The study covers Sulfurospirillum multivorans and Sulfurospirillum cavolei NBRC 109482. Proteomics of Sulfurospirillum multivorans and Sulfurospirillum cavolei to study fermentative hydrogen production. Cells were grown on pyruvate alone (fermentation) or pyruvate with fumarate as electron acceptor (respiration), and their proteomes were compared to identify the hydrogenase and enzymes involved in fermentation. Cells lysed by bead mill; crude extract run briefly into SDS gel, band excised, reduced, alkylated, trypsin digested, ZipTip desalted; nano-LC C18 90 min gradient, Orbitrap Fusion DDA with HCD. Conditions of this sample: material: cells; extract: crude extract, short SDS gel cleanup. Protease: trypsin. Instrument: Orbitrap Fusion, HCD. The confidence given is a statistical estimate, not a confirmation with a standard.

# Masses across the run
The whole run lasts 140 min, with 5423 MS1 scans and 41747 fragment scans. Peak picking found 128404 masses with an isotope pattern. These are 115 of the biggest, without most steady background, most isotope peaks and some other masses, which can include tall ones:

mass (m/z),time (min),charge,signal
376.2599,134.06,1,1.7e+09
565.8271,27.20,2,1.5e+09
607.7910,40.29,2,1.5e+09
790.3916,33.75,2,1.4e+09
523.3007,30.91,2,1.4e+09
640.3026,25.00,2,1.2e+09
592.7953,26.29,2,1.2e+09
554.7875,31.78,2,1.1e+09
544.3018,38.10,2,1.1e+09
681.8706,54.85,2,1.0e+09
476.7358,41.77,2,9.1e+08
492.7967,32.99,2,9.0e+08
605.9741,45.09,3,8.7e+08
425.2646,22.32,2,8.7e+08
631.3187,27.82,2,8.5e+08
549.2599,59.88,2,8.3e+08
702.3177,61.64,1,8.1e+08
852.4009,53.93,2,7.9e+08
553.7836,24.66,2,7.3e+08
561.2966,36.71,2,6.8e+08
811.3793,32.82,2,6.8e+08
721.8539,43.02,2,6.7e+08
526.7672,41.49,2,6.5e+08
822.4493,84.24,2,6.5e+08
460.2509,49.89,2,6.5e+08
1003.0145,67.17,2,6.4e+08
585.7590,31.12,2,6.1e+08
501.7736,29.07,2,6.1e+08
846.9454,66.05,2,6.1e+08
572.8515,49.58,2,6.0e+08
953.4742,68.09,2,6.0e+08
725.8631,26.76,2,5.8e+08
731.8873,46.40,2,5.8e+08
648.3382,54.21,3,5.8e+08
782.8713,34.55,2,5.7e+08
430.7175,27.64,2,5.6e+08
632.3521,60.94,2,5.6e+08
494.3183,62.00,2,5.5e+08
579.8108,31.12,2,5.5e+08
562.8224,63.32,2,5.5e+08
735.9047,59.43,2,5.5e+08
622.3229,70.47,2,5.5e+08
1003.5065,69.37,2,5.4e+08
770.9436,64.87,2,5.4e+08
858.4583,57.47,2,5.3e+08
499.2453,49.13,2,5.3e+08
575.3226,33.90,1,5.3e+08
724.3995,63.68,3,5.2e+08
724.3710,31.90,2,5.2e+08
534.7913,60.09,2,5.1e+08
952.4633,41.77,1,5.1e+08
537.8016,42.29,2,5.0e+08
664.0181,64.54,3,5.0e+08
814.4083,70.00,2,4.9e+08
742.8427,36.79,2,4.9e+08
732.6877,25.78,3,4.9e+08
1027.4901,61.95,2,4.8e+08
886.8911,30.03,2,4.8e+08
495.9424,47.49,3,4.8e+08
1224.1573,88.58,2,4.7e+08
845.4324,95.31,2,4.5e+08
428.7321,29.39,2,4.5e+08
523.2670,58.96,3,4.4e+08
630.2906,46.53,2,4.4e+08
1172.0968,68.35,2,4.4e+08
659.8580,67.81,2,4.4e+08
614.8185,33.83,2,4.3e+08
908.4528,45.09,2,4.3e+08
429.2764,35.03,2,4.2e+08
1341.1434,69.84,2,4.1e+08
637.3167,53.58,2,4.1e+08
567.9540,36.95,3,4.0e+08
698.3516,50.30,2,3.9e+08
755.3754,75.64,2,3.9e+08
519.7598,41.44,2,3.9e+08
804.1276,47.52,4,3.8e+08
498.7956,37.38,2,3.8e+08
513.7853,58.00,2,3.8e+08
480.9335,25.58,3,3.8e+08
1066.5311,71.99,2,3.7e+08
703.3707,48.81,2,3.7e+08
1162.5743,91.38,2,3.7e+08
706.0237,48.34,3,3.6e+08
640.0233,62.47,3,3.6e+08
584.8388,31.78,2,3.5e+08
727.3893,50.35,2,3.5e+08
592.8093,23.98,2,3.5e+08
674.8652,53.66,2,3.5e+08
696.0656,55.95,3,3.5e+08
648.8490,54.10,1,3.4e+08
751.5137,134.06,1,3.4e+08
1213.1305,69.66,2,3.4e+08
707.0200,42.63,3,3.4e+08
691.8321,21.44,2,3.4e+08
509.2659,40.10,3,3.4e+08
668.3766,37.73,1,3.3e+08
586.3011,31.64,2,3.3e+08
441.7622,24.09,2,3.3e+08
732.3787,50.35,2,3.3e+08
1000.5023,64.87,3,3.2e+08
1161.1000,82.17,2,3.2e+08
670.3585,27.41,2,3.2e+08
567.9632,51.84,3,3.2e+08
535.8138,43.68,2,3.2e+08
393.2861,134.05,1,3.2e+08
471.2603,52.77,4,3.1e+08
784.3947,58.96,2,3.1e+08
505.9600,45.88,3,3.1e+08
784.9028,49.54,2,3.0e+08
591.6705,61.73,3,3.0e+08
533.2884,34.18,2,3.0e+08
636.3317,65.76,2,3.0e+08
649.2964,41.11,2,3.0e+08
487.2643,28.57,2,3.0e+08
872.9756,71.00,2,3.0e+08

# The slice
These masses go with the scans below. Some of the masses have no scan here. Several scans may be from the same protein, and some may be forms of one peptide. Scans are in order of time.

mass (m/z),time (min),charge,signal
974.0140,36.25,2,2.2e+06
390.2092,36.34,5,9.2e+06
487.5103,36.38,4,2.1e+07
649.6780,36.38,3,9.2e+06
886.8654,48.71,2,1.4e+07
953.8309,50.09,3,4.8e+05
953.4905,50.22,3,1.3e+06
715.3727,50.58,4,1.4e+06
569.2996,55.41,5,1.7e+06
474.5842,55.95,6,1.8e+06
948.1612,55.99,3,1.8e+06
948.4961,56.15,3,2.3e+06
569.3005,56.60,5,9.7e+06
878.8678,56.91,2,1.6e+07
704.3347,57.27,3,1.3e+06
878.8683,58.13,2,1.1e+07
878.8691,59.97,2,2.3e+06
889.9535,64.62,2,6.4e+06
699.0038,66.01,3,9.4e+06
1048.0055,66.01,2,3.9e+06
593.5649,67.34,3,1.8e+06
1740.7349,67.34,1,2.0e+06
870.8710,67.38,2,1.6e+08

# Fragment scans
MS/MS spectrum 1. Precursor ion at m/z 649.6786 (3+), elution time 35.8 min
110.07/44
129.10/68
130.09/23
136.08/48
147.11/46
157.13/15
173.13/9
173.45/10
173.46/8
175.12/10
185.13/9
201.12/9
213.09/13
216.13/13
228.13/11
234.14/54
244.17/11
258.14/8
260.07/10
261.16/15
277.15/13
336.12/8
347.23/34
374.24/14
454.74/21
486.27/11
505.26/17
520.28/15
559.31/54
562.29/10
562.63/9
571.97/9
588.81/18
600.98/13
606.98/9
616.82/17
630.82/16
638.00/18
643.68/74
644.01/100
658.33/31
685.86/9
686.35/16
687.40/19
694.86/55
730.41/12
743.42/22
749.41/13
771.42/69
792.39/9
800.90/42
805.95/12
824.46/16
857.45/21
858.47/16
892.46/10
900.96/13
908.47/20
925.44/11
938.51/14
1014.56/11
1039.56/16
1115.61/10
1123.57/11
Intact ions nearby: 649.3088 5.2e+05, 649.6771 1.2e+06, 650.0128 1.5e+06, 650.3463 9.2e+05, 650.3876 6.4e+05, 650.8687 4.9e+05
Peak labels:
110.07,H immonium
129.10,y1-H2O
130.09,y1-NH3
147.11,y1
173.13,internal-IS-CO
201.12,internal-IS
213.09,internal-PD
216.13,y2-H2O
234.14,y2
347.23,y3
454.74,b7 2+
505.26,b8 2+
520.28,y9 2+
559.31,y5
562.29,b9 2+
588.81,y10 2+
630.82,b10 2+
643.68,precursor-H2O 3+
644.01,precursor-NH3 3+
658.33,b5
685.86,b11-H2O 2+
686.35,b11-NH3 2+
687.40,y6
694.86,b11 2+
743.42,a6
771.42,b6
792.39,b13-NH3 2+
800.90,b13 2+
824.46,y7
857.45,b14 2+
892.46,b15-NH3 2+
900.96,b15 2+
908.47,b7
938.51,y8
1039.56,y9
1123.57,b9
Interpretation: RVESWIHTNHKPDISK (near certain)
Source protein: Fumarate reductase iron-sulfur subunit (frdB, A0AA86ALI7)

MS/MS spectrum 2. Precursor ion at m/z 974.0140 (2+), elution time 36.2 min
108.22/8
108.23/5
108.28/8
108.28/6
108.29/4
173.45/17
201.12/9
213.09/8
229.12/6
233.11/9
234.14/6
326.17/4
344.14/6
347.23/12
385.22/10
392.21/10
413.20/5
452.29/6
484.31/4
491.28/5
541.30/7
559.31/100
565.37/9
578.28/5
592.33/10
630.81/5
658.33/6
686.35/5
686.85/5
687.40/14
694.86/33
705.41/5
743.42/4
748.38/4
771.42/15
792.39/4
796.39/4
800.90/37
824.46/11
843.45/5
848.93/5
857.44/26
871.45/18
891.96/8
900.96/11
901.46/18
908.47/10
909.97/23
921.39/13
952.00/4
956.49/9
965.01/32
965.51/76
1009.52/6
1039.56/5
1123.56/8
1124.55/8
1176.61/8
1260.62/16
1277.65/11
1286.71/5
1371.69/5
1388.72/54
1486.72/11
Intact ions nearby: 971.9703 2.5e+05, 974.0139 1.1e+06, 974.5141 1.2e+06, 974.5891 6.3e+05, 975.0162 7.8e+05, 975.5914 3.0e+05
The same neutral mass as scan 1, in a different charge state and at about the same time. Shared peaks include that scan's b14 2+, b15 2+, y2, y3, y5, y6, y7 and y9.
Peak labels:
201.12,internal-IS
213.09,internal-PD
229.12,internal-VE
234.14,y2
326.17,internal-PDI
347.23,y3
385.22,b3
413.20,internal-PDIS
541.30,y5-H2O
559.31,y5
630.81,b10 2+
658.33,b5
686.35,b11-NH3 2+
686.85,b11-NH3 2+ 13C
687.40,y6
694.86,b11 2+
743.42,a6
771.42,b6
792.39,b13-NH3 2+
800.90,b13 2+
824.46,y7
848.93,b14-NH3 2+
857.44,b14 2+
891.96,b15-H2O 2+
900.96,b15 2+
901.46,b15 2+ 13C
908.47,b7
965.01,precursor-H2O 2+
965.51,precursor-NH3 2+
1009.52,b8
1039.56,y9
1123.56,b9
1176.61,y10
1260.62,b10
1371.69,b11-NH3
1388.72,b11
Interpretation: RVESWIHTNHKPDISK (near certain)
Source protein: Fumarate reductase iron-sulfur subunit (frdB, A0AA86ALI7)

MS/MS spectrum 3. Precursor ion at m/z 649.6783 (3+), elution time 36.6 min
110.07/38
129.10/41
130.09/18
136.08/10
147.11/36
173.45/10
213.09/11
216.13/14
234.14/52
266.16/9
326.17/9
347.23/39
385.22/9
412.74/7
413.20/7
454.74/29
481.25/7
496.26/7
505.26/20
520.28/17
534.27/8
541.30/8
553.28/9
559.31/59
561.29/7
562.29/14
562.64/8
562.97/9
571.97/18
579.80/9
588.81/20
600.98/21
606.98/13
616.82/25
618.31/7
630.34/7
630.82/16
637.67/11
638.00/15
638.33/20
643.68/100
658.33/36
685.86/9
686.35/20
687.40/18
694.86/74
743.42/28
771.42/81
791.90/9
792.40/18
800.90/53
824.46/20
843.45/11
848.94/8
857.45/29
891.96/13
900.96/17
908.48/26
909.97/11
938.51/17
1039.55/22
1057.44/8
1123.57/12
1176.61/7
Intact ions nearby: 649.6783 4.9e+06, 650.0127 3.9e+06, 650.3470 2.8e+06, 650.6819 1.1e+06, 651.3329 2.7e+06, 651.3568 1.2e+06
The same neutral mass as scan 2, at another charge and at about the same time. Recurring here: scan 2's b15 2+, y2, y3, y5, y6, y7, y9 and y10.
Peak labels:
110.07,H immonium
129.10,y1-H2O
130.09,y1-NH3
147.11,y1
213.09,internal-PD
216.13,y2-H2O
234.14,y2
266.16,internal-HK
326.17,internal-PDI
347.23,y3
385.22,b3
412.74,y7 2+
413.20,internal-PDIS
454.74,b7 2+
481.25,internal-TNHK
496.26,b8-H2O 2+
505.26,b8 2+
520.28,y9 2+
541.30,y5-H2O
553.28,b9-H2O 2+
559.31,y5
562.29,b9 2+
579.80,y10-H2O 2+
588.81,y10 2+
630.34,a5
630.82,b10 2+
643.68,precursor-H2O 3+
658.33,b5
685.86,b11-H2O 2+
686.35,b11-NH3 2+
687.40,y6
694.86,b11 2+
743.42,a6
771.42,b6
791.90,b13-H2O 2+
792.40,b13-NH3 2+
800.90,b13 2+
824.46,y7
848.94,b14-NH3 2+
857.45,b14 2+
891.96,b15-H2O 2+
900.96,b15 2+
908.48,b7
938.51,y8
1039.55,y9
1123.57,b9
1176.61,y10
Interpretation: RVESWIHTNHKPDISK (near certain)
Source protein: Fumarate reductase iron-sulfur subunit (frdB, A0AA86ALI7)

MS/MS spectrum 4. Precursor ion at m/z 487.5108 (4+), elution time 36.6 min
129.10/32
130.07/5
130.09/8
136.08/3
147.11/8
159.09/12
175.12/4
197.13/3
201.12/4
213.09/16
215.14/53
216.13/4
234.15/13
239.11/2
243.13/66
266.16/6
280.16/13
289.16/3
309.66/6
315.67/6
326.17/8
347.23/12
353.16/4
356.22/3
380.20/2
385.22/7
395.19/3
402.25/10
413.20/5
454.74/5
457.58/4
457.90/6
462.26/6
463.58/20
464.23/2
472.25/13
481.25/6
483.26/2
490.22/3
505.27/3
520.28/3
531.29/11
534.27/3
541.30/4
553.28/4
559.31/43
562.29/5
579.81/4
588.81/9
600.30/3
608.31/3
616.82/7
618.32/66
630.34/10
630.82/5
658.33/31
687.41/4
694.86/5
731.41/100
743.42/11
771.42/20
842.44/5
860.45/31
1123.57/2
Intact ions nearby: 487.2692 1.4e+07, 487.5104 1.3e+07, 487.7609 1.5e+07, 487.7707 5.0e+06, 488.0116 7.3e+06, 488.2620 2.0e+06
Same neutral mass as scan 1, in a different charge state. Shared peaks include scan 1's b11 2+, y1, y2, y3, y5, y6, y9 2+ and y10 2+.
Peak labels:
129.10,y1-H2O
130.09,y1-NH3
147.11,y1
159.09,W immonium
216.13,y2-H2O
234.15,y2
280.16,y5 2+
326.17,internal-PDI
347.23,y3
353.16,internal-HTN
380.20,internal-NHK
385.22,b3
413.20,internal-PDIS
454.74,b7 2+
462.26,y4
463.58,b11 3+
472.25,b4
481.25,internal-TNHK
483.26,precursor-NH3 4+
490.22,internal-HTNH
505.27,b8 2+
520.28,y9 2+
534.27,b13 3+
541.30,y5-H2O
553.28,b9-H2O 2+
559.31,y5
562.29,b9 2+
579.81,y10-H2O 2+
588.81,y10 2+
630.34,a5
630.82,b10 2+
658.33,b5
687.41,y6
694.86,b11 2+
743.42,a6
771.42,b6
1123.57,b9
Interpretation: RVESWIHTNHKPDISK (near certain)
Source protein: Fumarate reductase iron-sulfur subunit (frdB, A0AA86ALI7)
Likely interfering peptide: IEISELNR (2+, m/z 487.27): y1 175.12, b2 243.13, y2 289.16, b3 356.22, y3 402.25, y4 531.29, y5 618.32, y6 731.41, y7 860.45

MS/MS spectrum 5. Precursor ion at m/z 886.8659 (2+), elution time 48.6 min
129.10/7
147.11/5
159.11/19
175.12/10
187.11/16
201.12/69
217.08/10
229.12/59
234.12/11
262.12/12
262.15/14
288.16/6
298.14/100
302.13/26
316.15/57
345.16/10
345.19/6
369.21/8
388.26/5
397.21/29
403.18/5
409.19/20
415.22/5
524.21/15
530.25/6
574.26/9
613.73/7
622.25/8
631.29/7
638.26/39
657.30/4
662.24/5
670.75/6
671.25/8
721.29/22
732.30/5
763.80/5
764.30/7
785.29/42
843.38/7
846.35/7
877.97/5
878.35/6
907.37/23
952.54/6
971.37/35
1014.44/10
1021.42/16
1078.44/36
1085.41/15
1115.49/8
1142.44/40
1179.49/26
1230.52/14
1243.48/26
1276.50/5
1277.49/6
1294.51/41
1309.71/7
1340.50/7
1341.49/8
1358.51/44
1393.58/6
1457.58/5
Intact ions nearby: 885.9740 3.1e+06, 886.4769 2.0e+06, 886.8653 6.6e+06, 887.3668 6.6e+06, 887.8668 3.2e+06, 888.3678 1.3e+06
Peak labels:
159.11,internal-SV-CO
175.12,y1
187.11,internal-SV
201.12,a2
217.08,internal-DT
229.12,b2
262.15,y2
288.16,a3
298.14,b3-H2O
302.13,internal-SVD
316.15,b3
345.19,y3-CH4SO
397.21,b4-H2O
403.18,internal-SVDT
409.19,y3
415.22,b4
524.21,y4
530.25,b5
574.26,y5-CH4SO
613.73,y10-NH3 2+
622.25,y10 2+
631.29,b6
638.26,y5
670.75,y11-H2O 2+
671.25,y11-NH3 2+
721.29,y6-CH4SO
763.80,y13-H2O 2+
764.30,y13-NH3 2+
785.29,y6
878.35,precursor-NH3 2+
907.37,y7-CH4SO
971.37,y7
1021.42,y8-CH4SO
1078.44,y9-CH4SO
1085.41,y8
1142.44,y9
1179.49,y10-CH4SO
1243.48,y10
1294.51,y11-CH4SO
1340.50,y11-H2O
1341.49,y11-NH3
1358.51,y11
1393.58,y12-CH4SO
1457.58,y12
Interpretation: DLSVDTGNWM(ox)NDM(ox)SR (near certain)
Source protein: Fumarate reductase iron-sulfur subunit (frdB, A0AA86ALI7)

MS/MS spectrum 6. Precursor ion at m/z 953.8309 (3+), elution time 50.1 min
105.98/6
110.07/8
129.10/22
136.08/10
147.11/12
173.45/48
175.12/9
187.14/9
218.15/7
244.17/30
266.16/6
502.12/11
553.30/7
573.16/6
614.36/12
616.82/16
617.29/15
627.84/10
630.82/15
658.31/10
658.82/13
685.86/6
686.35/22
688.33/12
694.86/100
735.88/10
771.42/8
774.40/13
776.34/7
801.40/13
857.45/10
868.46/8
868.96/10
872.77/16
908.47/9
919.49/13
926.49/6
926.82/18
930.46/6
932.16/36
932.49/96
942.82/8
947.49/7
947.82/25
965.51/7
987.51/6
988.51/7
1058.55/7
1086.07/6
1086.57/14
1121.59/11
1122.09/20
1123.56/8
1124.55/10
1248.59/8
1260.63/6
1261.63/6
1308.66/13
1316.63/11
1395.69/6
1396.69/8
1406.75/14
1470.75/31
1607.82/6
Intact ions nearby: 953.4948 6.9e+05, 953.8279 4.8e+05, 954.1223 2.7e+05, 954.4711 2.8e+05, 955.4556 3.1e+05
Peak labels:
110.07,H immonium
129.10,y1-H2O
147.11,y1
244.17,y2
553.30,y5-CH4SO
617.29,y5
630.82,b10 2+
685.86,b11-H2O 2+
686.35,b11-NH3 2+
688.33,y6
694.86,b11 2+
735.88,y13 2+
771.42,b6
857.45,b14 2+
868.46,y15 2+
868.96,y15 2+ 13C
908.47,b7
930.46,y8
932.16,precursor-CH4SO 3+
932.49,precursor-CH4SO 3+ 13C
947.49,precursor-H2O 3+
947.82,precursor-NH3 3+
1058.55,y9
1086.07,b18 2+
1086.57,b18 2+ 13C
1121.59,b19 2+
1122.09,b19 2+ 13C
1123.56,b9
1260.63,b10
1261.63,b10 13C
1406.75,y13-CH4SO
1470.75,y13
Interpretation: RVESWIHTNHKPDISKLEAPM(ox)EPK picked at isotope +1 (very likely)
Source protein: Fumarate reductase iron-sulfur subunit (frdB, A0AA86ALI7)

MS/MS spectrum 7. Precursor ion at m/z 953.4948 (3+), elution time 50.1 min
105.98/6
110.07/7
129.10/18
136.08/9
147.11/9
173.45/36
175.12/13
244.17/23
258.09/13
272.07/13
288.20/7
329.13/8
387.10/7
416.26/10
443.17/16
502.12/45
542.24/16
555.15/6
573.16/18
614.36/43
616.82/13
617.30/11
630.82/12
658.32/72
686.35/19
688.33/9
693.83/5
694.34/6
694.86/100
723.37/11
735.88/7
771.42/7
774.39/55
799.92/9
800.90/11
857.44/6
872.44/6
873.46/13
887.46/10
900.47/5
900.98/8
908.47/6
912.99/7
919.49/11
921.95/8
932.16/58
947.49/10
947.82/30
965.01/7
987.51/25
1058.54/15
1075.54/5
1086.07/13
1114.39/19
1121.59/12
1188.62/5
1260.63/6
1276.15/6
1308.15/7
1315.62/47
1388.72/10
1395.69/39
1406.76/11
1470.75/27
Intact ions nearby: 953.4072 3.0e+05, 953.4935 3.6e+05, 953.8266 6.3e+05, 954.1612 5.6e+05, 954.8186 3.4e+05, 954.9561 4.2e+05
Relative to scan 4, this peptide measures about 911.45 Da heavier. Shared peaks include that scan's b6, b10 2+, b11 2+ and y1. Moved by the same mass, divided by the ion's charge: that scan's y5 to 1470.75 (y13 here), y5 2+ to 735.88 (y13 2+ here).
Peak labels:
110.07,H immonium
129.10,y1-H2O
147.11,y1
244.17,y2
617.30,y5
630.82,b10 2+
686.35,b11-NH3 2+
688.33,y6
694.86,b11 2+
735.88,y13 2+
771.42,b6
799.92,y14 2+
800.90,b13 2+
857.44,b14 2+
908.47,b7
932.16,precursor-CH4SO 3+
947.49,precursor-H2O 3+
947.82,precursor-NH3 3+
965.01,b16 2+
1086.07,b18 2+
1121.59,b19 2+
1260.63,b10
1308.15,b22 2+
1388.72,b11
1406.76,y13-CH4SO
1470.75,y13
Interpretation: RVESWIHTNHKPDISKLEAPM(ox)EPK (near certain)
Source protein: Fumarate reductase iron-sulfur subunit (frdB, A0AA86ALI7)

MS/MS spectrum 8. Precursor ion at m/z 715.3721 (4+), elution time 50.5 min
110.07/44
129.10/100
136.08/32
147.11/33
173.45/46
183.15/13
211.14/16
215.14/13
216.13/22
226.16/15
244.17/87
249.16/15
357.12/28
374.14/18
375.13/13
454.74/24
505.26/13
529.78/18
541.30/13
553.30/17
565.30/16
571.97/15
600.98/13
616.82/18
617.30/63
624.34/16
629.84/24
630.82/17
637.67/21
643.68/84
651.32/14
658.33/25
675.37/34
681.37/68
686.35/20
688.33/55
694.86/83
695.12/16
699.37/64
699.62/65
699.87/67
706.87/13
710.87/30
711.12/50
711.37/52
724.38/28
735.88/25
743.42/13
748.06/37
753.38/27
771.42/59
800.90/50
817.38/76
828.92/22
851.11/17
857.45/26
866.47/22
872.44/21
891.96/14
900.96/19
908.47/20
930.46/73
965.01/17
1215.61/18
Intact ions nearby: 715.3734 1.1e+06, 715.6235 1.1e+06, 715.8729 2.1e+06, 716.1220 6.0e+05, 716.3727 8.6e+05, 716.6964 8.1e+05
The same neutral mass as scan 7, at another charge and at about the same time. Recurring here: scan 7's b13 2+, b14 2+, b16 2+, y1, y2, y5, y6 and y13 2+.
Peak labels:
110.07,H immonium
129.10,y1-H2O
147.11,y1
216.13,internal-SK
226.16,y2-H2O
244.17,y2
374.14,internal-PM(ox)E
454.74,b7 2+
505.26,b8 2+
529.78,y9 2+
541.30,internal-PDISK
553.30,y5-CH4SO
571.97,b14 3+
600.98,b15 3+
617.30,y5
624.34,y6-CH4SO
629.84,y11 2+
630.82,b10 2+
643.68,b16 3+
658.33,b5
681.37,b17 3+
686.35,b11-NH3 2+
688.33,y6
694.86,b11 2+
699.37,precursor-CH4SO 4+
699.62,precursor-CH4SO 4+ 13C
699.87,precursor-CH4SO 4+ 13C2
710.87,precursor-H2O 4+
711.12,precursor-NH3 4+
711.37,precursor-NH3 4+ 13C
724.38,b18 3+
735.88,y13 2+
743.42,a6
748.06,b19 3+
753.38,y7-CH4SO
771.42,b6
800.90,b13 2+
817.38,y7
857.45,b14 2+
866.47,y8-CH4SO
872.44,b22 3+
891.96,b15-H2O 2+
900.96,b15 2+
908.47,b7
930.46,y8
965.01,b16 2+
Interpretation: RVESWIHTNHKPDISKLEAPM(ox)EPK (near certain)
Source protein: Fumarate reductase iron-sulfur subunit (frdB, A0AA86ALI7)

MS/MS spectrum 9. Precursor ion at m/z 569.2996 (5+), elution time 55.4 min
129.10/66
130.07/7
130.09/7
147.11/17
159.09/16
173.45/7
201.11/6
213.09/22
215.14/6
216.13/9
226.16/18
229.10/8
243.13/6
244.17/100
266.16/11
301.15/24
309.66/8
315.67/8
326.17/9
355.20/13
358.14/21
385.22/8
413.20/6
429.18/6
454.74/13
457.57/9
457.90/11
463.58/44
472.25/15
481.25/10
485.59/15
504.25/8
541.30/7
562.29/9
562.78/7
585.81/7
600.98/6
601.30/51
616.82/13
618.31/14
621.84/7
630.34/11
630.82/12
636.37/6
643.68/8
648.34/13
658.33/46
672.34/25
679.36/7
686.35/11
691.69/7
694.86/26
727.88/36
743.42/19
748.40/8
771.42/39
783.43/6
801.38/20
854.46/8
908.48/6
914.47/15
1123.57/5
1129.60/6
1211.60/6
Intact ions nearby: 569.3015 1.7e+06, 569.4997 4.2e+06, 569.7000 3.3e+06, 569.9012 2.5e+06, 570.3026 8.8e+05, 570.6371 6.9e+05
Against scan 8, the neutral mass is about 16.00 Da lighter. The peaks in common include scan 8's b7, b7 2+, b10 2+, b11 2+, b15 3+, b16 3+, y1 and y2. Moved by the same mass, divided by the ion's charge: scan 8's y5 to 601.30, y6 to 672.34, y7 to 801.38, y8 to 914.47, y11 2+ to 621.84.
Peak labels:
129.10,y1-H2O
130.09,y1-NH3
147.11,y1
159.09,W immonium
201.11,internal-PM-CO
213.09,internal-PD
215.14,internal-LE-CO
216.13,internal-SK
226.16,y2-H2O
229.10,internal-PM
243.13,internal-LE
244.17,y2
266.16,internal-HK
301.15,y5 2+
326.17,internal-PDI
355.20,y3-H2O
358.14,internal-PME
385.22,b3
413.20,internal-PDIS
429.18,internal-EAPM
454.74,b7 2+
463.58,b11 3+
472.25,b4
481.25,internal-TNHK
485.59,y13 3+
504.25,y4
541.30,internal-PDISK
562.29,b9 2+
600.98,b15 3+
601.30,y5
621.84,y11 2+
630.34,a5
630.82,b10 2+
643.68,b16 3+
658.33,b5
672.34,y6
679.36,y12 2+
686.35,b11-NH3 2+
694.86,b11 2+
727.88,y13 2+
743.42,a6
771.42,b6
801.38,y7
908.48,b7
914.47,y8
1123.57,b9
1129.60,y10
Interpretation: RVESWIHTNHKPDISKLEAPMEPK (near certain)
Source protein: Fumarate reductase iron-sulfur subunit (frdB, A0AA86ALI7)

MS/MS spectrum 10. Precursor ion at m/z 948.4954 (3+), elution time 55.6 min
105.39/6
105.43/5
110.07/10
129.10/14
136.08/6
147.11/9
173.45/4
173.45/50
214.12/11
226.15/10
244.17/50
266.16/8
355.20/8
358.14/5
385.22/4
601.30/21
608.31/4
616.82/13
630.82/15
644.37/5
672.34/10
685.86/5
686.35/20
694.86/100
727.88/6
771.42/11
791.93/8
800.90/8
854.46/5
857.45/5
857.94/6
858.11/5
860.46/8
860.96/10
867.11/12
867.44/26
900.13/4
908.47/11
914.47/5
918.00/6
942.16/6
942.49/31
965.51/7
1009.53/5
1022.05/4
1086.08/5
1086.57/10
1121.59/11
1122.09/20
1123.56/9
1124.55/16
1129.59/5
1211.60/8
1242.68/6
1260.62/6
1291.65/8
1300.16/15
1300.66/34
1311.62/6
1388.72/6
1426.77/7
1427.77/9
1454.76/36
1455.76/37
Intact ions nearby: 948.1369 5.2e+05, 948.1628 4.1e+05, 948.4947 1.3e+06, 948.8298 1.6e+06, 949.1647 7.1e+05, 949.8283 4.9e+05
Peak labels:
110.07,H immonium
129.10,y1-H2O
147.11,y1
226.15,y2-H2O
244.17,y2
266.16,internal-HK
355.20,y3-H2O
358.14,internal-PME
385.22,b3
601.30,y5
630.82,b10 2+
672.34,y6
685.86,b11-H2O 2+
686.35,b11-NH3 2+
694.86,b11 2+
727.88,y13 2+
771.42,b6
791.93,y14 2+
800.90,b13 2+
857.45,b14 2+
857.94,b14 2+ 13C
860.46,y15 2+
860.96,y15 2+ 13C
908.47,b7
914.47,y8
942.16,precursor-H2O 3+
942.49,precursor-NH3 3+
1009.53,b8
1086.08,b18 2+
1086.57,b18 2+ 13C
1121.59,b19 2+
1122.09,b19 2+ 13C
1123.56,b9
1129.59,y10
1242.68,y11
1260.62,b10
1291.65,b22-NH3 2+
1300.16,b22 2+
1300.66,b22 2+ 13C
1388.72,b11
1454.76,y13
1455.76,y13 13C
Interpretation: RVESWIHTNHKPDISKLEAPMEPK picked at isotope +1 (near certain)
Source protein: Fumarate reductase iron-sulfur subunit (frdB, A0AA86ALI7)

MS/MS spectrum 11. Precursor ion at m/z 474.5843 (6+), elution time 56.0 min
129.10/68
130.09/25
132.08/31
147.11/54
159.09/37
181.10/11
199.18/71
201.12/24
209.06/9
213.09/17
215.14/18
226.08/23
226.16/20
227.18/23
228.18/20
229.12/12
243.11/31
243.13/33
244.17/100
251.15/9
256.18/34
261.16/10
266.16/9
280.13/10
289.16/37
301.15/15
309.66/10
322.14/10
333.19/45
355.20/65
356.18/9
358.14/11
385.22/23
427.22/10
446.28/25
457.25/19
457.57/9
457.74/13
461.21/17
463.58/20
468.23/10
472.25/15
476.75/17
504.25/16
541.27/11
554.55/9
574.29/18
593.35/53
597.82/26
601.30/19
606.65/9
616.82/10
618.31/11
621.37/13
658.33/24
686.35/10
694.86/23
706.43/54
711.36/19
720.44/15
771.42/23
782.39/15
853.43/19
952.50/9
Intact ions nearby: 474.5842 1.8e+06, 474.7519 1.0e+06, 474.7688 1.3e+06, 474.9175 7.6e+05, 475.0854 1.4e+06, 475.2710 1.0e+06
The same neutral mass as scan 9, at another charge. The peaks in common include that scan's b6, b11 2+, b11 3+, y1, y2, y4, y5 and y5 2+.
Peak labels:
129.10,y1-H2O
130.09,y1-NH3
147.11,y1
159.09,W immonium
226.16,y2-H2O
228.18,a2
244.17,y2
256.18,b2
301.15,y5 2+
355.20,y3-H2O
356.18,y3-NH3
358.14,internal-PME
385.22,b3
463.58,b11 3+
472.25,b4
504.25,y4
601.30,y5
658.33,b5
686.35,b11-NH3 2+
694.86,b11 2+
771.42,b6
Interpretation: RVESWIHTNHKPDISKLEAPMEPK (very likely)
Source protein: Fumarate reductase iron-sulfur subunit (frdB, A0AA86ALI7)

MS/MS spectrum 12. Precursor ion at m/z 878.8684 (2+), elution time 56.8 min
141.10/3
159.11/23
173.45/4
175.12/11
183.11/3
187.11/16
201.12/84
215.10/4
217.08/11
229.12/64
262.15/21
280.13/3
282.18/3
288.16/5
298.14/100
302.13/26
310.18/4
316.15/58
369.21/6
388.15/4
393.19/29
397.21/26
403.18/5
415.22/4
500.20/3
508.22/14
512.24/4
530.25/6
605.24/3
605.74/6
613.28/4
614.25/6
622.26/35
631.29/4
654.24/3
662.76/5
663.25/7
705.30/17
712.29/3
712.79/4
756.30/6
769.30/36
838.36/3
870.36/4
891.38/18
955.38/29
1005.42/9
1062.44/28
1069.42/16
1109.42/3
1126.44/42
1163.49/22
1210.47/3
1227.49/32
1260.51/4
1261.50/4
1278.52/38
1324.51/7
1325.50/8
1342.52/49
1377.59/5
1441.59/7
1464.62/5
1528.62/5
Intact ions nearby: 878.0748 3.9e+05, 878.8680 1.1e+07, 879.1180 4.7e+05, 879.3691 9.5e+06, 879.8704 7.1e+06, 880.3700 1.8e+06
Relative to scan 5, the neutral mass is about 16.00 Da lighter. The peaks in common include scan 5's b2, b3, b4, b5, b6, y1 and y2. Moved by the same mass: that scan's y3 to 393.19, y4 to 508.22, y5 to 622.26, y6 to 769.30, y7 to 955.38.
Peak labels:
159.11,internal-SV-CO
175.12,y1
187.11,internal-SV
201.12,a2
215.10,internal-VD
217.08,internal-DT
229.12,b2
262.15,y2
288.16,a3
298.14,b3-H2O
302.13,internal-SVD
316.15,b3
388.15,internal-DTGN
393.19,y3
397.21,b4-H2O
403.18,internal-SVDT
415.22,b4
508.22,y4
512.24,b5-H2O
530.25,b5
605.24,y5-NH3
605.74,y10-NH3 2+
613.28,b6-H2O
614.25,y10 2+
622.26,y5
631.29,b6
662.76,y11-H2O 2+
663.25,y11-NH3 2+
705.30,y6-CH4SO
712.29,y12-H2O 2+
712.79,y12-NH3 2+
756.30,y13-NH3 2+
769.30,y6
870.36,precursor-NH3 2+
891.38,y7-CH4SO
955.38,y7
1005.42,y8-CH4SO
1062.44,y9-CH4SO
1069.42,y8
1109.42,y9-NH3
1126.44,y9
1163.49,y10-CH4SO
1210.47,y10-NH3
1227.49,y10
1278.52,y11-CH4SO
1324.51,y11-H2O
1325.50,y11-NH3
1342.52,y11
1377.59,y12-CH4SO
1441.59,y12
1464.62,y13-CH4SO
1528.62,y13
Interpretation: DLSVDTGNWM(ox)NDMSR (near certain)
Source protein: Fumarate reductase iron-sulfur subunit (frdB, A0AA86ALI7)

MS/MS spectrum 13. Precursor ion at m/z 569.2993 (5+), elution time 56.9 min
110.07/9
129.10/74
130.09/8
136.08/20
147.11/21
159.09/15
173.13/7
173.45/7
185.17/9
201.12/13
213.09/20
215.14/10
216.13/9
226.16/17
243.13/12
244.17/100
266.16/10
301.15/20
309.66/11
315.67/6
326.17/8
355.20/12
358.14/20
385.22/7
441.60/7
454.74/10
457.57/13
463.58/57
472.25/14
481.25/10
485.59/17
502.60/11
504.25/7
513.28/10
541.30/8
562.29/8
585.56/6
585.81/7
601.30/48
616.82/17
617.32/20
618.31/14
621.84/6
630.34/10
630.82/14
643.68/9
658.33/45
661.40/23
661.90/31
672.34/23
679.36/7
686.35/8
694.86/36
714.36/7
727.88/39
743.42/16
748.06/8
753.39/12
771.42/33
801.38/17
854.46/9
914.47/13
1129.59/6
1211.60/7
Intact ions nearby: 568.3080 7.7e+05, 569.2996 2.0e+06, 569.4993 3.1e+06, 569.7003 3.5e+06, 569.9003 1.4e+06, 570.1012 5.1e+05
The same precursor as scan 9, but 2 min later. Recurring here: that scan's y6, y7, y8, y10, y11 2+, y12 2+, y13 2+ and y13 3+.
Peak labels:
110.07,H immonium
129.10,y1-H2O
130.09,y1-NH3
147.11,y1
159.09,W immonium
173.13,internal-IS-CO
201.12,internal-IS
213.09,internal-PD
215.14,internal-LE-CO
216.13,internal-SK
226.16,y2-H2O
243.13,internal-LE
244.17,y2
266.16,internal-HK
301.15,y5 2+
326.17,internal-PDI
355.20,y3-H2O
358.14,internal-PME
385.22,b3
454.74,b7 2+
463.58,b11 3+
472.25,b4
481.25,internal-TNHK
485.59,y13 3+
504.25,y4
513.28,y9-NH3 2+
541.30,internal-PDISK
562.29,b9 2+
601.30,y5
621.84,y11 2+
630.34,a5
630.82,b10 2+
643.68,b16 3+
658.33,b5
672.34,y6
679.36,y12 2+
686.35,b11-NH3 2+
694.86,b11 2+
727.88,y13 2+
743.42,a6
748.06,b19 3+
771.42,b6
801.38,y7
914.47,y8
1129.59,y10
Interpretation: RVESWIHTNHKPDISKLEAPMEPK (near certain)
Source protein: Fumarate reductase iron-sulfur subunit (frdB, A0AA86ALI7)

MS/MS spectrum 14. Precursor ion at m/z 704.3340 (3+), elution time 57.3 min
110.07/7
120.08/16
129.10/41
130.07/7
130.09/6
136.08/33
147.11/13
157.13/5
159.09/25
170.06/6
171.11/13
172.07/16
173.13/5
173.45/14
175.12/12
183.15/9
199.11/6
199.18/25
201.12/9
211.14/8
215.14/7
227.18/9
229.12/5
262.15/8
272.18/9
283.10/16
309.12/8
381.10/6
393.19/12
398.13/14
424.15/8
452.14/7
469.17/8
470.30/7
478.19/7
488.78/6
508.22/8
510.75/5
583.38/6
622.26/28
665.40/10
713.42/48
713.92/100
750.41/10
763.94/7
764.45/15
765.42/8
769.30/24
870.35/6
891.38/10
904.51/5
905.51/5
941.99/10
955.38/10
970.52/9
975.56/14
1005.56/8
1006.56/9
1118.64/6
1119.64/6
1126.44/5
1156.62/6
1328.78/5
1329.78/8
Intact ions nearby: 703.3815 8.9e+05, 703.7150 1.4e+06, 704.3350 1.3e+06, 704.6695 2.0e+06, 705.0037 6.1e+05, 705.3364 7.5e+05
Relative to scan 12, the neutral mass is about 354.26 Da heavier. Shared peaks include scan 12's y1, y2, y3, y4, y5, y6, y7 and y9. Moved by the same mass: that scan's b2 to 583.38 (b5 here).
Peak labels:
159.09,W immonium
175.12,y1
199.18,a2
227.18,b2
262.15,y2
393.19,y3
470.30,b4
478.19,y7 2+
508.22,y4
583.38,b5
622.26,y5
769.30,y6
870.35,y15-NH3 2+
891.38,y7-CH4SO
955.38,y7
1126.44,y9
1156.62,b11
Interpretation: LLKDLSVDTGNWM(ox)NDMSR (near certain)
Source protein: Fumarate reductase iron-sulfur subunit (frdB, A0AA86ALI7)

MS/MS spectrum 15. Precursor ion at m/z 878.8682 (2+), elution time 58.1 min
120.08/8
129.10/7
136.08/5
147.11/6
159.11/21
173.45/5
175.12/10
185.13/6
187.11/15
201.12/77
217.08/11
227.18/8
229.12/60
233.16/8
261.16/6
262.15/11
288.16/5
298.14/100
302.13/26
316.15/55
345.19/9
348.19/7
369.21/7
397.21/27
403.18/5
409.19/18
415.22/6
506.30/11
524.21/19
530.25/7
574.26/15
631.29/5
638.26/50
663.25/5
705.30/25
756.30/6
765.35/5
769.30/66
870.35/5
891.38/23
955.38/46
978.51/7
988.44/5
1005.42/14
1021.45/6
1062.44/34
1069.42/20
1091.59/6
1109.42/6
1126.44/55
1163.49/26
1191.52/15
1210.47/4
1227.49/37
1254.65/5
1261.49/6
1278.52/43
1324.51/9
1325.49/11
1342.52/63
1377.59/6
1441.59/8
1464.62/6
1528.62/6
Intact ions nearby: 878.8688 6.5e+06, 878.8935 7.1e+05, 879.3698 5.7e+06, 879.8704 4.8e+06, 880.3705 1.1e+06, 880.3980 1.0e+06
Same precursor as scan 12. A modification may sit on another residue here, which would move the fragments between the two sites. Shared peaks include scan 12's y6, y7, y8, y9, y10, y11, y12 and y13.
Peak labels:
159.11,internal-SV-CO
175.12,y1
187.11,internal-SV
201.12,a2
217.08,internal-DT
229.12,b2
262.15,y2
288.16,a3
298.14,b3-H2O
302.13,internal-SVD
316.15,b3
345.19,y3-CH4SO
397.21,b4-H2O
403.18,internal-SVDT
409.19,y3
415.22,b4
524.21,y4
530.25,b5
574.26,y5-CH4SO
631.29,b6
638.26,y5
663.25,y11-NH3 2+
705.30,y6-CH4SO
756.30,y13-NH3 2+
769.30,y6
870.35,precursor-NH3 2+
891.38,y7-CH4SO
955.38,y7
988.44,b9
1005.42,y8-CH4SO
1062.44,y9-CH4SO
1069.42,y8
1109.42,y9-NH3
1126.44,y9
1163.49,y10-CH4SO
1210.47,y10-NH3
1227.49,y10
1278.52,y11-CH4SO
1324.51,y11-H2O
1325.49,y11-NH3
1342.52,y11
1377.59,y12-CH4SO
1441.59,y12
1464.62,y13-CH4SO
1528.62,y13
Interpretation: DLSVDTGNWMNDM(ox)SR (near certain)
Source protein: Fumarate reductase iron-sulfur subunit (frdB, A0AA86ALI7)

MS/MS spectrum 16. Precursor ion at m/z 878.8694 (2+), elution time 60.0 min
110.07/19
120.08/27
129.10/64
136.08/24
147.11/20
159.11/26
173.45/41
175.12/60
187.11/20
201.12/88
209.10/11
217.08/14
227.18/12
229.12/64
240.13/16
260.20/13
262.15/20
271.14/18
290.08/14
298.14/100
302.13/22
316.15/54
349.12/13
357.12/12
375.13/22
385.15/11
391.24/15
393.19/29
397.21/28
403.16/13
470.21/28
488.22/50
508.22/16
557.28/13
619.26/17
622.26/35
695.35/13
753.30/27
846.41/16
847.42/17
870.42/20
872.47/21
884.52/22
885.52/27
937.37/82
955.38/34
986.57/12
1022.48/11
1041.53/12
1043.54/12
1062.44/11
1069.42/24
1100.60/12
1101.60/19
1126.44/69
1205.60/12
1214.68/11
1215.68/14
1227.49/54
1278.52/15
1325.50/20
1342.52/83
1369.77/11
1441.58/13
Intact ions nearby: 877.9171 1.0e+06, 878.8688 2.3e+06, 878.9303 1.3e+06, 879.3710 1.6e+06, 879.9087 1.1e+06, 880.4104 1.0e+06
The same precursor as scan 12, but 3 min later. Recurring here: that scan's y4, y5, y7, y8, y9, y10, y11 and y12.
Peak labels:
159.11,internal-SV-CO
175.12,y1
187.11,internal-SV
201.12,a2
217.08,internal-DT
229.12,b2
262.15,y2
298.14,b3-H2O
302.13,internal-SVD
316.15,b3
393.19,y3
397.21,b4-H2O
508.22,y4
622.26,y5
937.37,y7-H2O
955.38,y7
1062.44,y9-CH4SO
1069.42,y8
1126.44,y9
1227.49,y10
1278.52,y11-CH4SO
1325.50,y11-NH3
1342.52,y11
1441.58,y12
Interpretation: DLSVDTGNWM(ox)NDMSR (very likely); alternatively DLSVDTGNW(ox)MNDMSR (long shot)
These differ only in where the modification sits.
Source protein: Fumarate reductase iron-sulfur subunit (frdB, A0AA86ALI7)

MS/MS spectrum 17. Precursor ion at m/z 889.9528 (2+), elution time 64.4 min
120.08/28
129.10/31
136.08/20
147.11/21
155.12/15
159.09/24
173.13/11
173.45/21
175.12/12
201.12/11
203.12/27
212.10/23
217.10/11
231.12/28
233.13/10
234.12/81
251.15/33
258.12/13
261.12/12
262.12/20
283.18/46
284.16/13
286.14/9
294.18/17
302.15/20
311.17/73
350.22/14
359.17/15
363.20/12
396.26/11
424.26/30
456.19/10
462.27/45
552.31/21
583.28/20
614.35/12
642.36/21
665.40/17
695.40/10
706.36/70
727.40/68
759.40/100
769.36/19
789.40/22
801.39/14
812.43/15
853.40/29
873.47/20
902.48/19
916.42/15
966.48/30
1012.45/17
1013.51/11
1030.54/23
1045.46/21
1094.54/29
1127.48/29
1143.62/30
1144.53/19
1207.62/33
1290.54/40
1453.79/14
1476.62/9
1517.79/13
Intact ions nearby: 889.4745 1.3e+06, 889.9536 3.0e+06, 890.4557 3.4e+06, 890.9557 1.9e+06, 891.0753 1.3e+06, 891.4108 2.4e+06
Peak labels:
120.08,F immonium
129.10,y1-H2O
147.11,y1
212.10,internal-PGG
234.12,a2
262.12,b2
294.18,y2
311.17,internal-PGGV
359.17,b3
424.26,internal-PGGVI
456.19,b5-NH3
462.27,y4
552.31,internal-PGGVIQ
642.36,y6-CH4SO
706.36,y6
727.40,y14-CH4SO 2+
759.40,y14 2+
789.40,y7-CH4SO
853.40,y7
902.48,y8-CH4SO
966.48,y8
1030.54,y9-CH4SO
1094.54,y9
1143.62,y10-CH4SO
1207.62,y10
1453.79,y14-CH4SO
1517.79,y14
Interpretation: NFPGGVIQLM(ox)PM(ox)PAFK (near certain)
Source protein: Fumarate reductase iron-sulfur subunit (frdB, A0AA86ALI7)

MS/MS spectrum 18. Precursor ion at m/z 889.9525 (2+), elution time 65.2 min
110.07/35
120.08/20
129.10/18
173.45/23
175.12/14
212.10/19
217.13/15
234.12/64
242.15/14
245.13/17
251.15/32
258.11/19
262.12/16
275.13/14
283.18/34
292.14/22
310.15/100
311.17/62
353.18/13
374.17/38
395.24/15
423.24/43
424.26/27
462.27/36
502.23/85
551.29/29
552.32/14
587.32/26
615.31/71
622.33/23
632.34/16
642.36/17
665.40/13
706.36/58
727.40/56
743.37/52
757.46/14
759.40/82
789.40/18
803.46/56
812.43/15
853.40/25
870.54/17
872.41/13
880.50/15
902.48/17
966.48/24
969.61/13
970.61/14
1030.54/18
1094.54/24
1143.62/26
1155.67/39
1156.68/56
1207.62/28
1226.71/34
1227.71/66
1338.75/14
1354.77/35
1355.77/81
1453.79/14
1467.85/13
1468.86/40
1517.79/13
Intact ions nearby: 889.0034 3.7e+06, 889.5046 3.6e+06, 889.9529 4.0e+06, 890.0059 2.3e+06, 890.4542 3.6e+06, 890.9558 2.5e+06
Same precursor as scan 17. Recurring here: scan 17's y4, y6, y7, y8, y9, y10, y14 and y14 2+.
Peak labels:
120.08,F immonium
129.10,y1-H2O
234.12,a2
262.12,b2
462.27,y4
642.36,y6-CH4SO
706.36,y6
727.40,y14-CH4SO 2+
759.40,y14 2+
789.40,y7-CH4SO
853.40,y7
902.48,y8-CH4SO
966.48,y8
1030.54,y9-CH4SO
1094.54,y9
1143.62,y10-CH4SO
1207.62,y10
1453.79,y14-CH4SO
1517.79,y14
Interpretation: NFPGGVIQLM(ox)PM(ox)PAFK (very likely)
Source protein: Fumarate reductase iron-sulfur subunit (frdB, A0AA86ALI7)

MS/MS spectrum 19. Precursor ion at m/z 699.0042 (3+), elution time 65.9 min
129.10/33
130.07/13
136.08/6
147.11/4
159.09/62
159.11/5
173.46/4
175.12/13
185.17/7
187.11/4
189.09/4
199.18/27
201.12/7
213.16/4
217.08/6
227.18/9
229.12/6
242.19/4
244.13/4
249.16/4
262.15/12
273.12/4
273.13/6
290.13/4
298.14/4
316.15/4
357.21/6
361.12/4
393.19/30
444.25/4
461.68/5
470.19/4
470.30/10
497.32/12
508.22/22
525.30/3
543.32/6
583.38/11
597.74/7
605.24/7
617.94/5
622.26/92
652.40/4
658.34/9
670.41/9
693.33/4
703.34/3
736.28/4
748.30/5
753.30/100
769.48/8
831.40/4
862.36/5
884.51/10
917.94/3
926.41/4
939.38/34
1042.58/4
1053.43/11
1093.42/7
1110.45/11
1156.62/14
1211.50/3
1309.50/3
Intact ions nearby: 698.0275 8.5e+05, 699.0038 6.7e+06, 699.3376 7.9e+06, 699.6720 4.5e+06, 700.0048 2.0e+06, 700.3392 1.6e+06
Relative to scan 14, this peptide measures about 15.99 Da lighter. The peaks in common include that scan's b4, b5, b11, y1, y2, y3, y4 and y5. Moved by the same mass, divided by the ion's charge: scan 14's y6 to 753.30, y7 to 939.38, y7 2+ to 470.19, y9 to 1110.45.
Peak labels:
159.09,W immonium
159.11,internal-SV-CO
175.12,y1
187.11,internal-SV
189.09,internal-DT-CO
199.18,a2
201.12,internal-LS
217.08,internal-DT
227.18,b2
229.12,internal-DL
242.19,internal-LK
244.13,internal-KD
262.15,y2
273.12,internal-TGN
298.14,internal-DLS-H2O
316.15,internal-DLS
357.21,internal-LKD
361.12,internal-MND
393.19,y3
444.25,internal-KDLS
461.68,y7-NH3 2+
470.19,y7 2+
470.30,b4
508.22,y4
583.38,b5
597.74,y10-NH3 2+
605.24,y5-NH3
622.26,y5
652.40,b6-H2O
670.41,b6
693.33,precursor-NH3 3+
736.28,y6-NH3
748.30,y13-NH3 2+
753.30,y6
769.48,b7
862.36,y15-NH3 2+
884.51,b8
926.41,y16-NH3 2+
939.38,y7
1042.58,b10
1053.43,y8
1093.42,y9-NH3
1110.45,y9
1156.62,b11
1211.50,y10
1309.50,y11-NH3
Interpretation: LLKDLSVDTGNWMNDMSR (near certain)
Source protein: Fumarate reductase iron-sulfur subunit (frdB, A0AA86ALI7)

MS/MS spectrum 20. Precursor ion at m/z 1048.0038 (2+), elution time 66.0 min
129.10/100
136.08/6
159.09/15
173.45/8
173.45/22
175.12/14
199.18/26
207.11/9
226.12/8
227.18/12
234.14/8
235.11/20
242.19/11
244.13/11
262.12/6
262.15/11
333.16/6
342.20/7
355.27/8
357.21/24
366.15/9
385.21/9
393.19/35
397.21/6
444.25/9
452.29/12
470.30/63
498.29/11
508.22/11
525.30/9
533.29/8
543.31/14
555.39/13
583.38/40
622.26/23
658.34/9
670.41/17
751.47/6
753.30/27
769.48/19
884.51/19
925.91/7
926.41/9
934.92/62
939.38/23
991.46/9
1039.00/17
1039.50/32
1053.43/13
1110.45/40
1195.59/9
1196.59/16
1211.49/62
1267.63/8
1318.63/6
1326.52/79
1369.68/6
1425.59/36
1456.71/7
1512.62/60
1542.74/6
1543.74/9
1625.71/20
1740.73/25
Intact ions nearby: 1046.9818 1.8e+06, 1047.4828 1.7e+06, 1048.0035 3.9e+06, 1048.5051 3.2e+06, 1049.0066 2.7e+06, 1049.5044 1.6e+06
The same neutral mass as scan 19, at another charge and at about the same time. The peaks in common include scan 19's y3, y4, y5, y6, y7, y8, y9 and y10.
Peak labels:
159.09,W immonium
175.12,y1
199.18,a2
227.18,b2
242.19,internal-LK
244.13,internal-KD
262.15,y2
355.27,b3
357.21,internal-LKD
393.19,y3
444.25,internal-KDLS
452.29,b4-H2O
470.30,b4
508.22,y4
555.39,a5
583.38,b5
622.26,y5
670.41,b6
751.47,b7-H2O
753.30,y6
769.48,b7
884.51,b8
925.91,y16-H2O 2+
926.41,y16-NH3 2+
934.92,y16 2+
939.38,y7
991.46,y17 2+
1039.00,precursor-H2O 2+
1039.50,precursor-NH3 2+
1053.43,y8
1110.45,y9
1211.49,y10
1326.52,y11
1425.59,y12
1456.71,b13-NH3
1512.62,y13
1625.71,y14
1740.73,y15
Interpretation: LLKDLSVDTGNWMNDMSR (near certain)
Source protein: Fumarate reductase iron-sulfur subunit (frdB, A0AA86ALI7)

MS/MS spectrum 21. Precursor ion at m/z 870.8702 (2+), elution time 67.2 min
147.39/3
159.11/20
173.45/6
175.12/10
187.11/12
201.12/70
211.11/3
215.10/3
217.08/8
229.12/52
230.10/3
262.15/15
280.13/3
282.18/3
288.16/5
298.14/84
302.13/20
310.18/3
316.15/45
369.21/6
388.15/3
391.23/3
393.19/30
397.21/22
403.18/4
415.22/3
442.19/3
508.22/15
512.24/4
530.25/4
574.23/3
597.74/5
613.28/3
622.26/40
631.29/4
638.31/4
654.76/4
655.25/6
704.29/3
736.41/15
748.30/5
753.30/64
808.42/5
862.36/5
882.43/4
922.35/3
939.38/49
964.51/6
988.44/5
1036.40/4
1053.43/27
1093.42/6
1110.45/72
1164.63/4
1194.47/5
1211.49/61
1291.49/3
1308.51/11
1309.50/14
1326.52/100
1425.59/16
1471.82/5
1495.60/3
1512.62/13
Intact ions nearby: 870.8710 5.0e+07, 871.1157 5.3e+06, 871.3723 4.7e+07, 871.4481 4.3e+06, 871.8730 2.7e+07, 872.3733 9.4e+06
Compared with scan 15, this peptide measures about 16.00 Da lighter. Recurring here: that scan's b2, b3, b4, b5, b6, b9, y1 and y2. Shifted by that mass: that scan's y3 to 393.19, y4 to 508.22, y5 to 622.26, y6 to 753.30, y7 to 939.38.
Peak labels:
159.11,internal-SV-CO
175.12,y1
187.11,internal-SV
201.12,a2
211.11,b2-H2O
215.10,internal-VD
217.08,internal-DT
229.12,b2
262.15,y2
288.16,a3
298.14,b3-H2O
302.13,internal-SVD
316.15,b3
388.15,internal-DTGN
393.19,y3
397.21,b4-H2O
403.18,internal-SVDT
415.22,b4
508.22,y4
512.24,b5-H2O
530.25,b5
597.74,y10-NH3 2+
613.28,b6-H2O
622.26,y5
631.29,b6
654.76,y11-H2O 2+
655.25,y11-NH3 2+
704.29,y12-H2O 2+
748.30,y13-NH3 2+
753.30,y6
862.36,precursor-NH3 2+
922.35,y7-NH3
939.38,y7
988.44,b9
1036.40,y8-NH3
1053.43,y8
1093.42,y9-NH3
1110.45,y9
1194.47,y10-NH3
1211.49,y10
1308.51,y11-H2O
1309.50,y11-NH3
1326.52,y11
1425.59,y12
1495.60,y13-NH3
1512.62,y13
Interpretation: DLSVDTGNWMNDMSR (near certain)
Source protein: Fumarate reductase iron-sulfur subunit (frdB, A0AA86ALI7)

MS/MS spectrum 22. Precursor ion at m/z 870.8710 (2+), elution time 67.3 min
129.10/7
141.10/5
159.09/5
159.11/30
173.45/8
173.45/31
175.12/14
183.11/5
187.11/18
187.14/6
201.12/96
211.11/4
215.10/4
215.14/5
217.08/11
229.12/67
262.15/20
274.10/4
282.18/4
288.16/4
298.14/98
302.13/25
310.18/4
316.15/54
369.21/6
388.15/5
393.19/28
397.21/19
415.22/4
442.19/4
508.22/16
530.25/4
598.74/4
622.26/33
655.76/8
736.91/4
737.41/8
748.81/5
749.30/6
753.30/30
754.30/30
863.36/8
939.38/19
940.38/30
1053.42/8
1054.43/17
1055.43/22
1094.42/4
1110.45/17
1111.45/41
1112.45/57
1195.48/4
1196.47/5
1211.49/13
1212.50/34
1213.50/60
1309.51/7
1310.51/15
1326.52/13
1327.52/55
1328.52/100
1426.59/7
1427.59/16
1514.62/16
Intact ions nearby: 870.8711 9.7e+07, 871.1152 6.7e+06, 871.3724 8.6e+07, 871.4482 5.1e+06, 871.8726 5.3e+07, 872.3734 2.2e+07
Same precursor as scan 21 and at about the same time. The peaks in common include scan 21's y4, y5, y6, y7, y8, y9, y10 and y11.
Peak labels:
159.09,W immonium
159.11,internal-SV-CO
175.12,y1
187.11,internal-SV
201.12,a2
211.11,b2-H2O
215.10,internal-VD
217.08,internal-DT
229.12,b2
262.15,y2
274.10,internal-DTG
288.16,a3
298.14,b3-H2O
302.13,internal-SVD
316.15,b3
388.15,internal-DTGN
393.19,y3
397.21,b4-H2O
415.22,b4
508.22,y4
530.25,b5
622.26,y5
753.30,y6
939.38,y7
1053.42,y8
1110.45,y9
1211.49,y10
1326.52,y11
Interpretation: DLSVDTGNWMNDMSR (near certain)
Source protein: Fumarate reductase iron-sulfur subunit (frdB, A0AA86ALI7)

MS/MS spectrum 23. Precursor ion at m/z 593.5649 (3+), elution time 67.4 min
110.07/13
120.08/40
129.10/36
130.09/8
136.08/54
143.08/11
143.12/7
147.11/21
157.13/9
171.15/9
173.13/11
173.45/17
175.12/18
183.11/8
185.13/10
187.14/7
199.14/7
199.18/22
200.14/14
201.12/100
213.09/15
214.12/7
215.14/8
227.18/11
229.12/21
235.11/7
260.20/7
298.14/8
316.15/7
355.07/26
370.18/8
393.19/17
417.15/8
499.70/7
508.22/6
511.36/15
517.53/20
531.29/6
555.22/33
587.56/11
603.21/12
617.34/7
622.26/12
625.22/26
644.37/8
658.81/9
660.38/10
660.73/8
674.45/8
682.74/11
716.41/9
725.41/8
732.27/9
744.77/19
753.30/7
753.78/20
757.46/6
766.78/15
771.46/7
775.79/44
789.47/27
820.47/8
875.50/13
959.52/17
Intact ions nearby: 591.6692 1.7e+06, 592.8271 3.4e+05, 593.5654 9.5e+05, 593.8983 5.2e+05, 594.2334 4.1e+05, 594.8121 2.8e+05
Compared with scan 22, the neutral mass is about 37.95 Da heavier. The peaks in common include scan 22's b2, b3, y1, y3, y4, y5 and y6.
Peak labels:
175.12,y1
201.12,a2
229.12,b2
298.14,b3-H2O
316.15,b3
393.19,y3
508.22,y4
517.53,y13 3+
555.22,y14 3+
587.56,precursor-H2O 3+
622.26,y5
682.74,y11 2+
732.27,y12 2+
753.30,y6
766.78,y13-H2O 2+
775.79,y13 2+
Interpretation: DLSVDTGNWMNDMSR plus a calcium ion in place of two protons (+37.947 Da), site not determined (very likely)
Source protein: Fumarate reductase iron-sulfur subunit (frdB, A0AA86ALI7)

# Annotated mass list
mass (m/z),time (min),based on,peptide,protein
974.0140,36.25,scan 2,RVESWIHTNHKPDISK,frdB
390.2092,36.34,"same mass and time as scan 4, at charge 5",RVESWIHTNHKPDISK,frdB
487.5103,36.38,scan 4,RVESWIHTNHKPDISK,frdB
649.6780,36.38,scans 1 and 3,RVESWIHTNHKPDISK,frdB
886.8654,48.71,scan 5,DLSVDTGNWM(ox)NDM(ox)SR,frdB
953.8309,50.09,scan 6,RVESWIHTNHKPDISKLEAPM(ox)EPK picked at isotope +1,frdB
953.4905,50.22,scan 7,RVESWIHTNHKPDISKLEAPM(ox)EPK,frdB
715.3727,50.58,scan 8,RVESWIHTNHKPDISKLEAPM(ox)EPK,frdB
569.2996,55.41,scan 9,RVESWIHTNHKPDISKLEAPMEPK,frdB
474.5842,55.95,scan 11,RVESWIHTNHKPDISKLEAPMEPK,frdB
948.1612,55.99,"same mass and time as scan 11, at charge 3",RVESWIHTNHKPDISKLEAPMEPK,frdB
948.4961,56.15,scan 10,RVESWIHTNHKPDISKLEAPMEPK picked at isotope +1,frdB
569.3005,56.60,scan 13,RVESWIHTNHKPDISKLEAPMEPK,frdB
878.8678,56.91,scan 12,DLSVDTGNWM(ox)NDMSR,frdB
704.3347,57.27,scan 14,LLKDLSVDTGNWM(ox)NDMSR,frdB
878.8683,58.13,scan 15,DLSVDTGNWMNDM(ox)SR,frdB
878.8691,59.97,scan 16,DLSVDTGNWM(ox)NDMSR (site uncertain),frdB
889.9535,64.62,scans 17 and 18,NFPGGVIQLM(ox)PM(ox)PAFK,frdB
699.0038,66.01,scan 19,LLKDLSVDTGNWMNDMSR,frdB
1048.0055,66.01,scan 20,LLKDLSVDTGNWMNDMSR,frdB
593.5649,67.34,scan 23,"DLSVDTGNWMNDMSR plus a calcium ion in place of two protons (+37.947 Da), site not determined",frdB
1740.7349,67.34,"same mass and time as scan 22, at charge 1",DLSVDTGNWMNDMSR,frdB
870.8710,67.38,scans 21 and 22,DLSVDTGNWMNDMSR,frdB

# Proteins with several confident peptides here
- Scans 1, 2, 3, 4, 5, 6, 7, 8, 9, 10, 11, 12, 13, 14, 15, 16, 17, 18, 19, 20, 21, 22 and 23: 5 peptides of Fumarate reductase iron-sulfur subunit (frdB, A0AA86ALI7). These scans cover residues 74-131 of its 230 residues.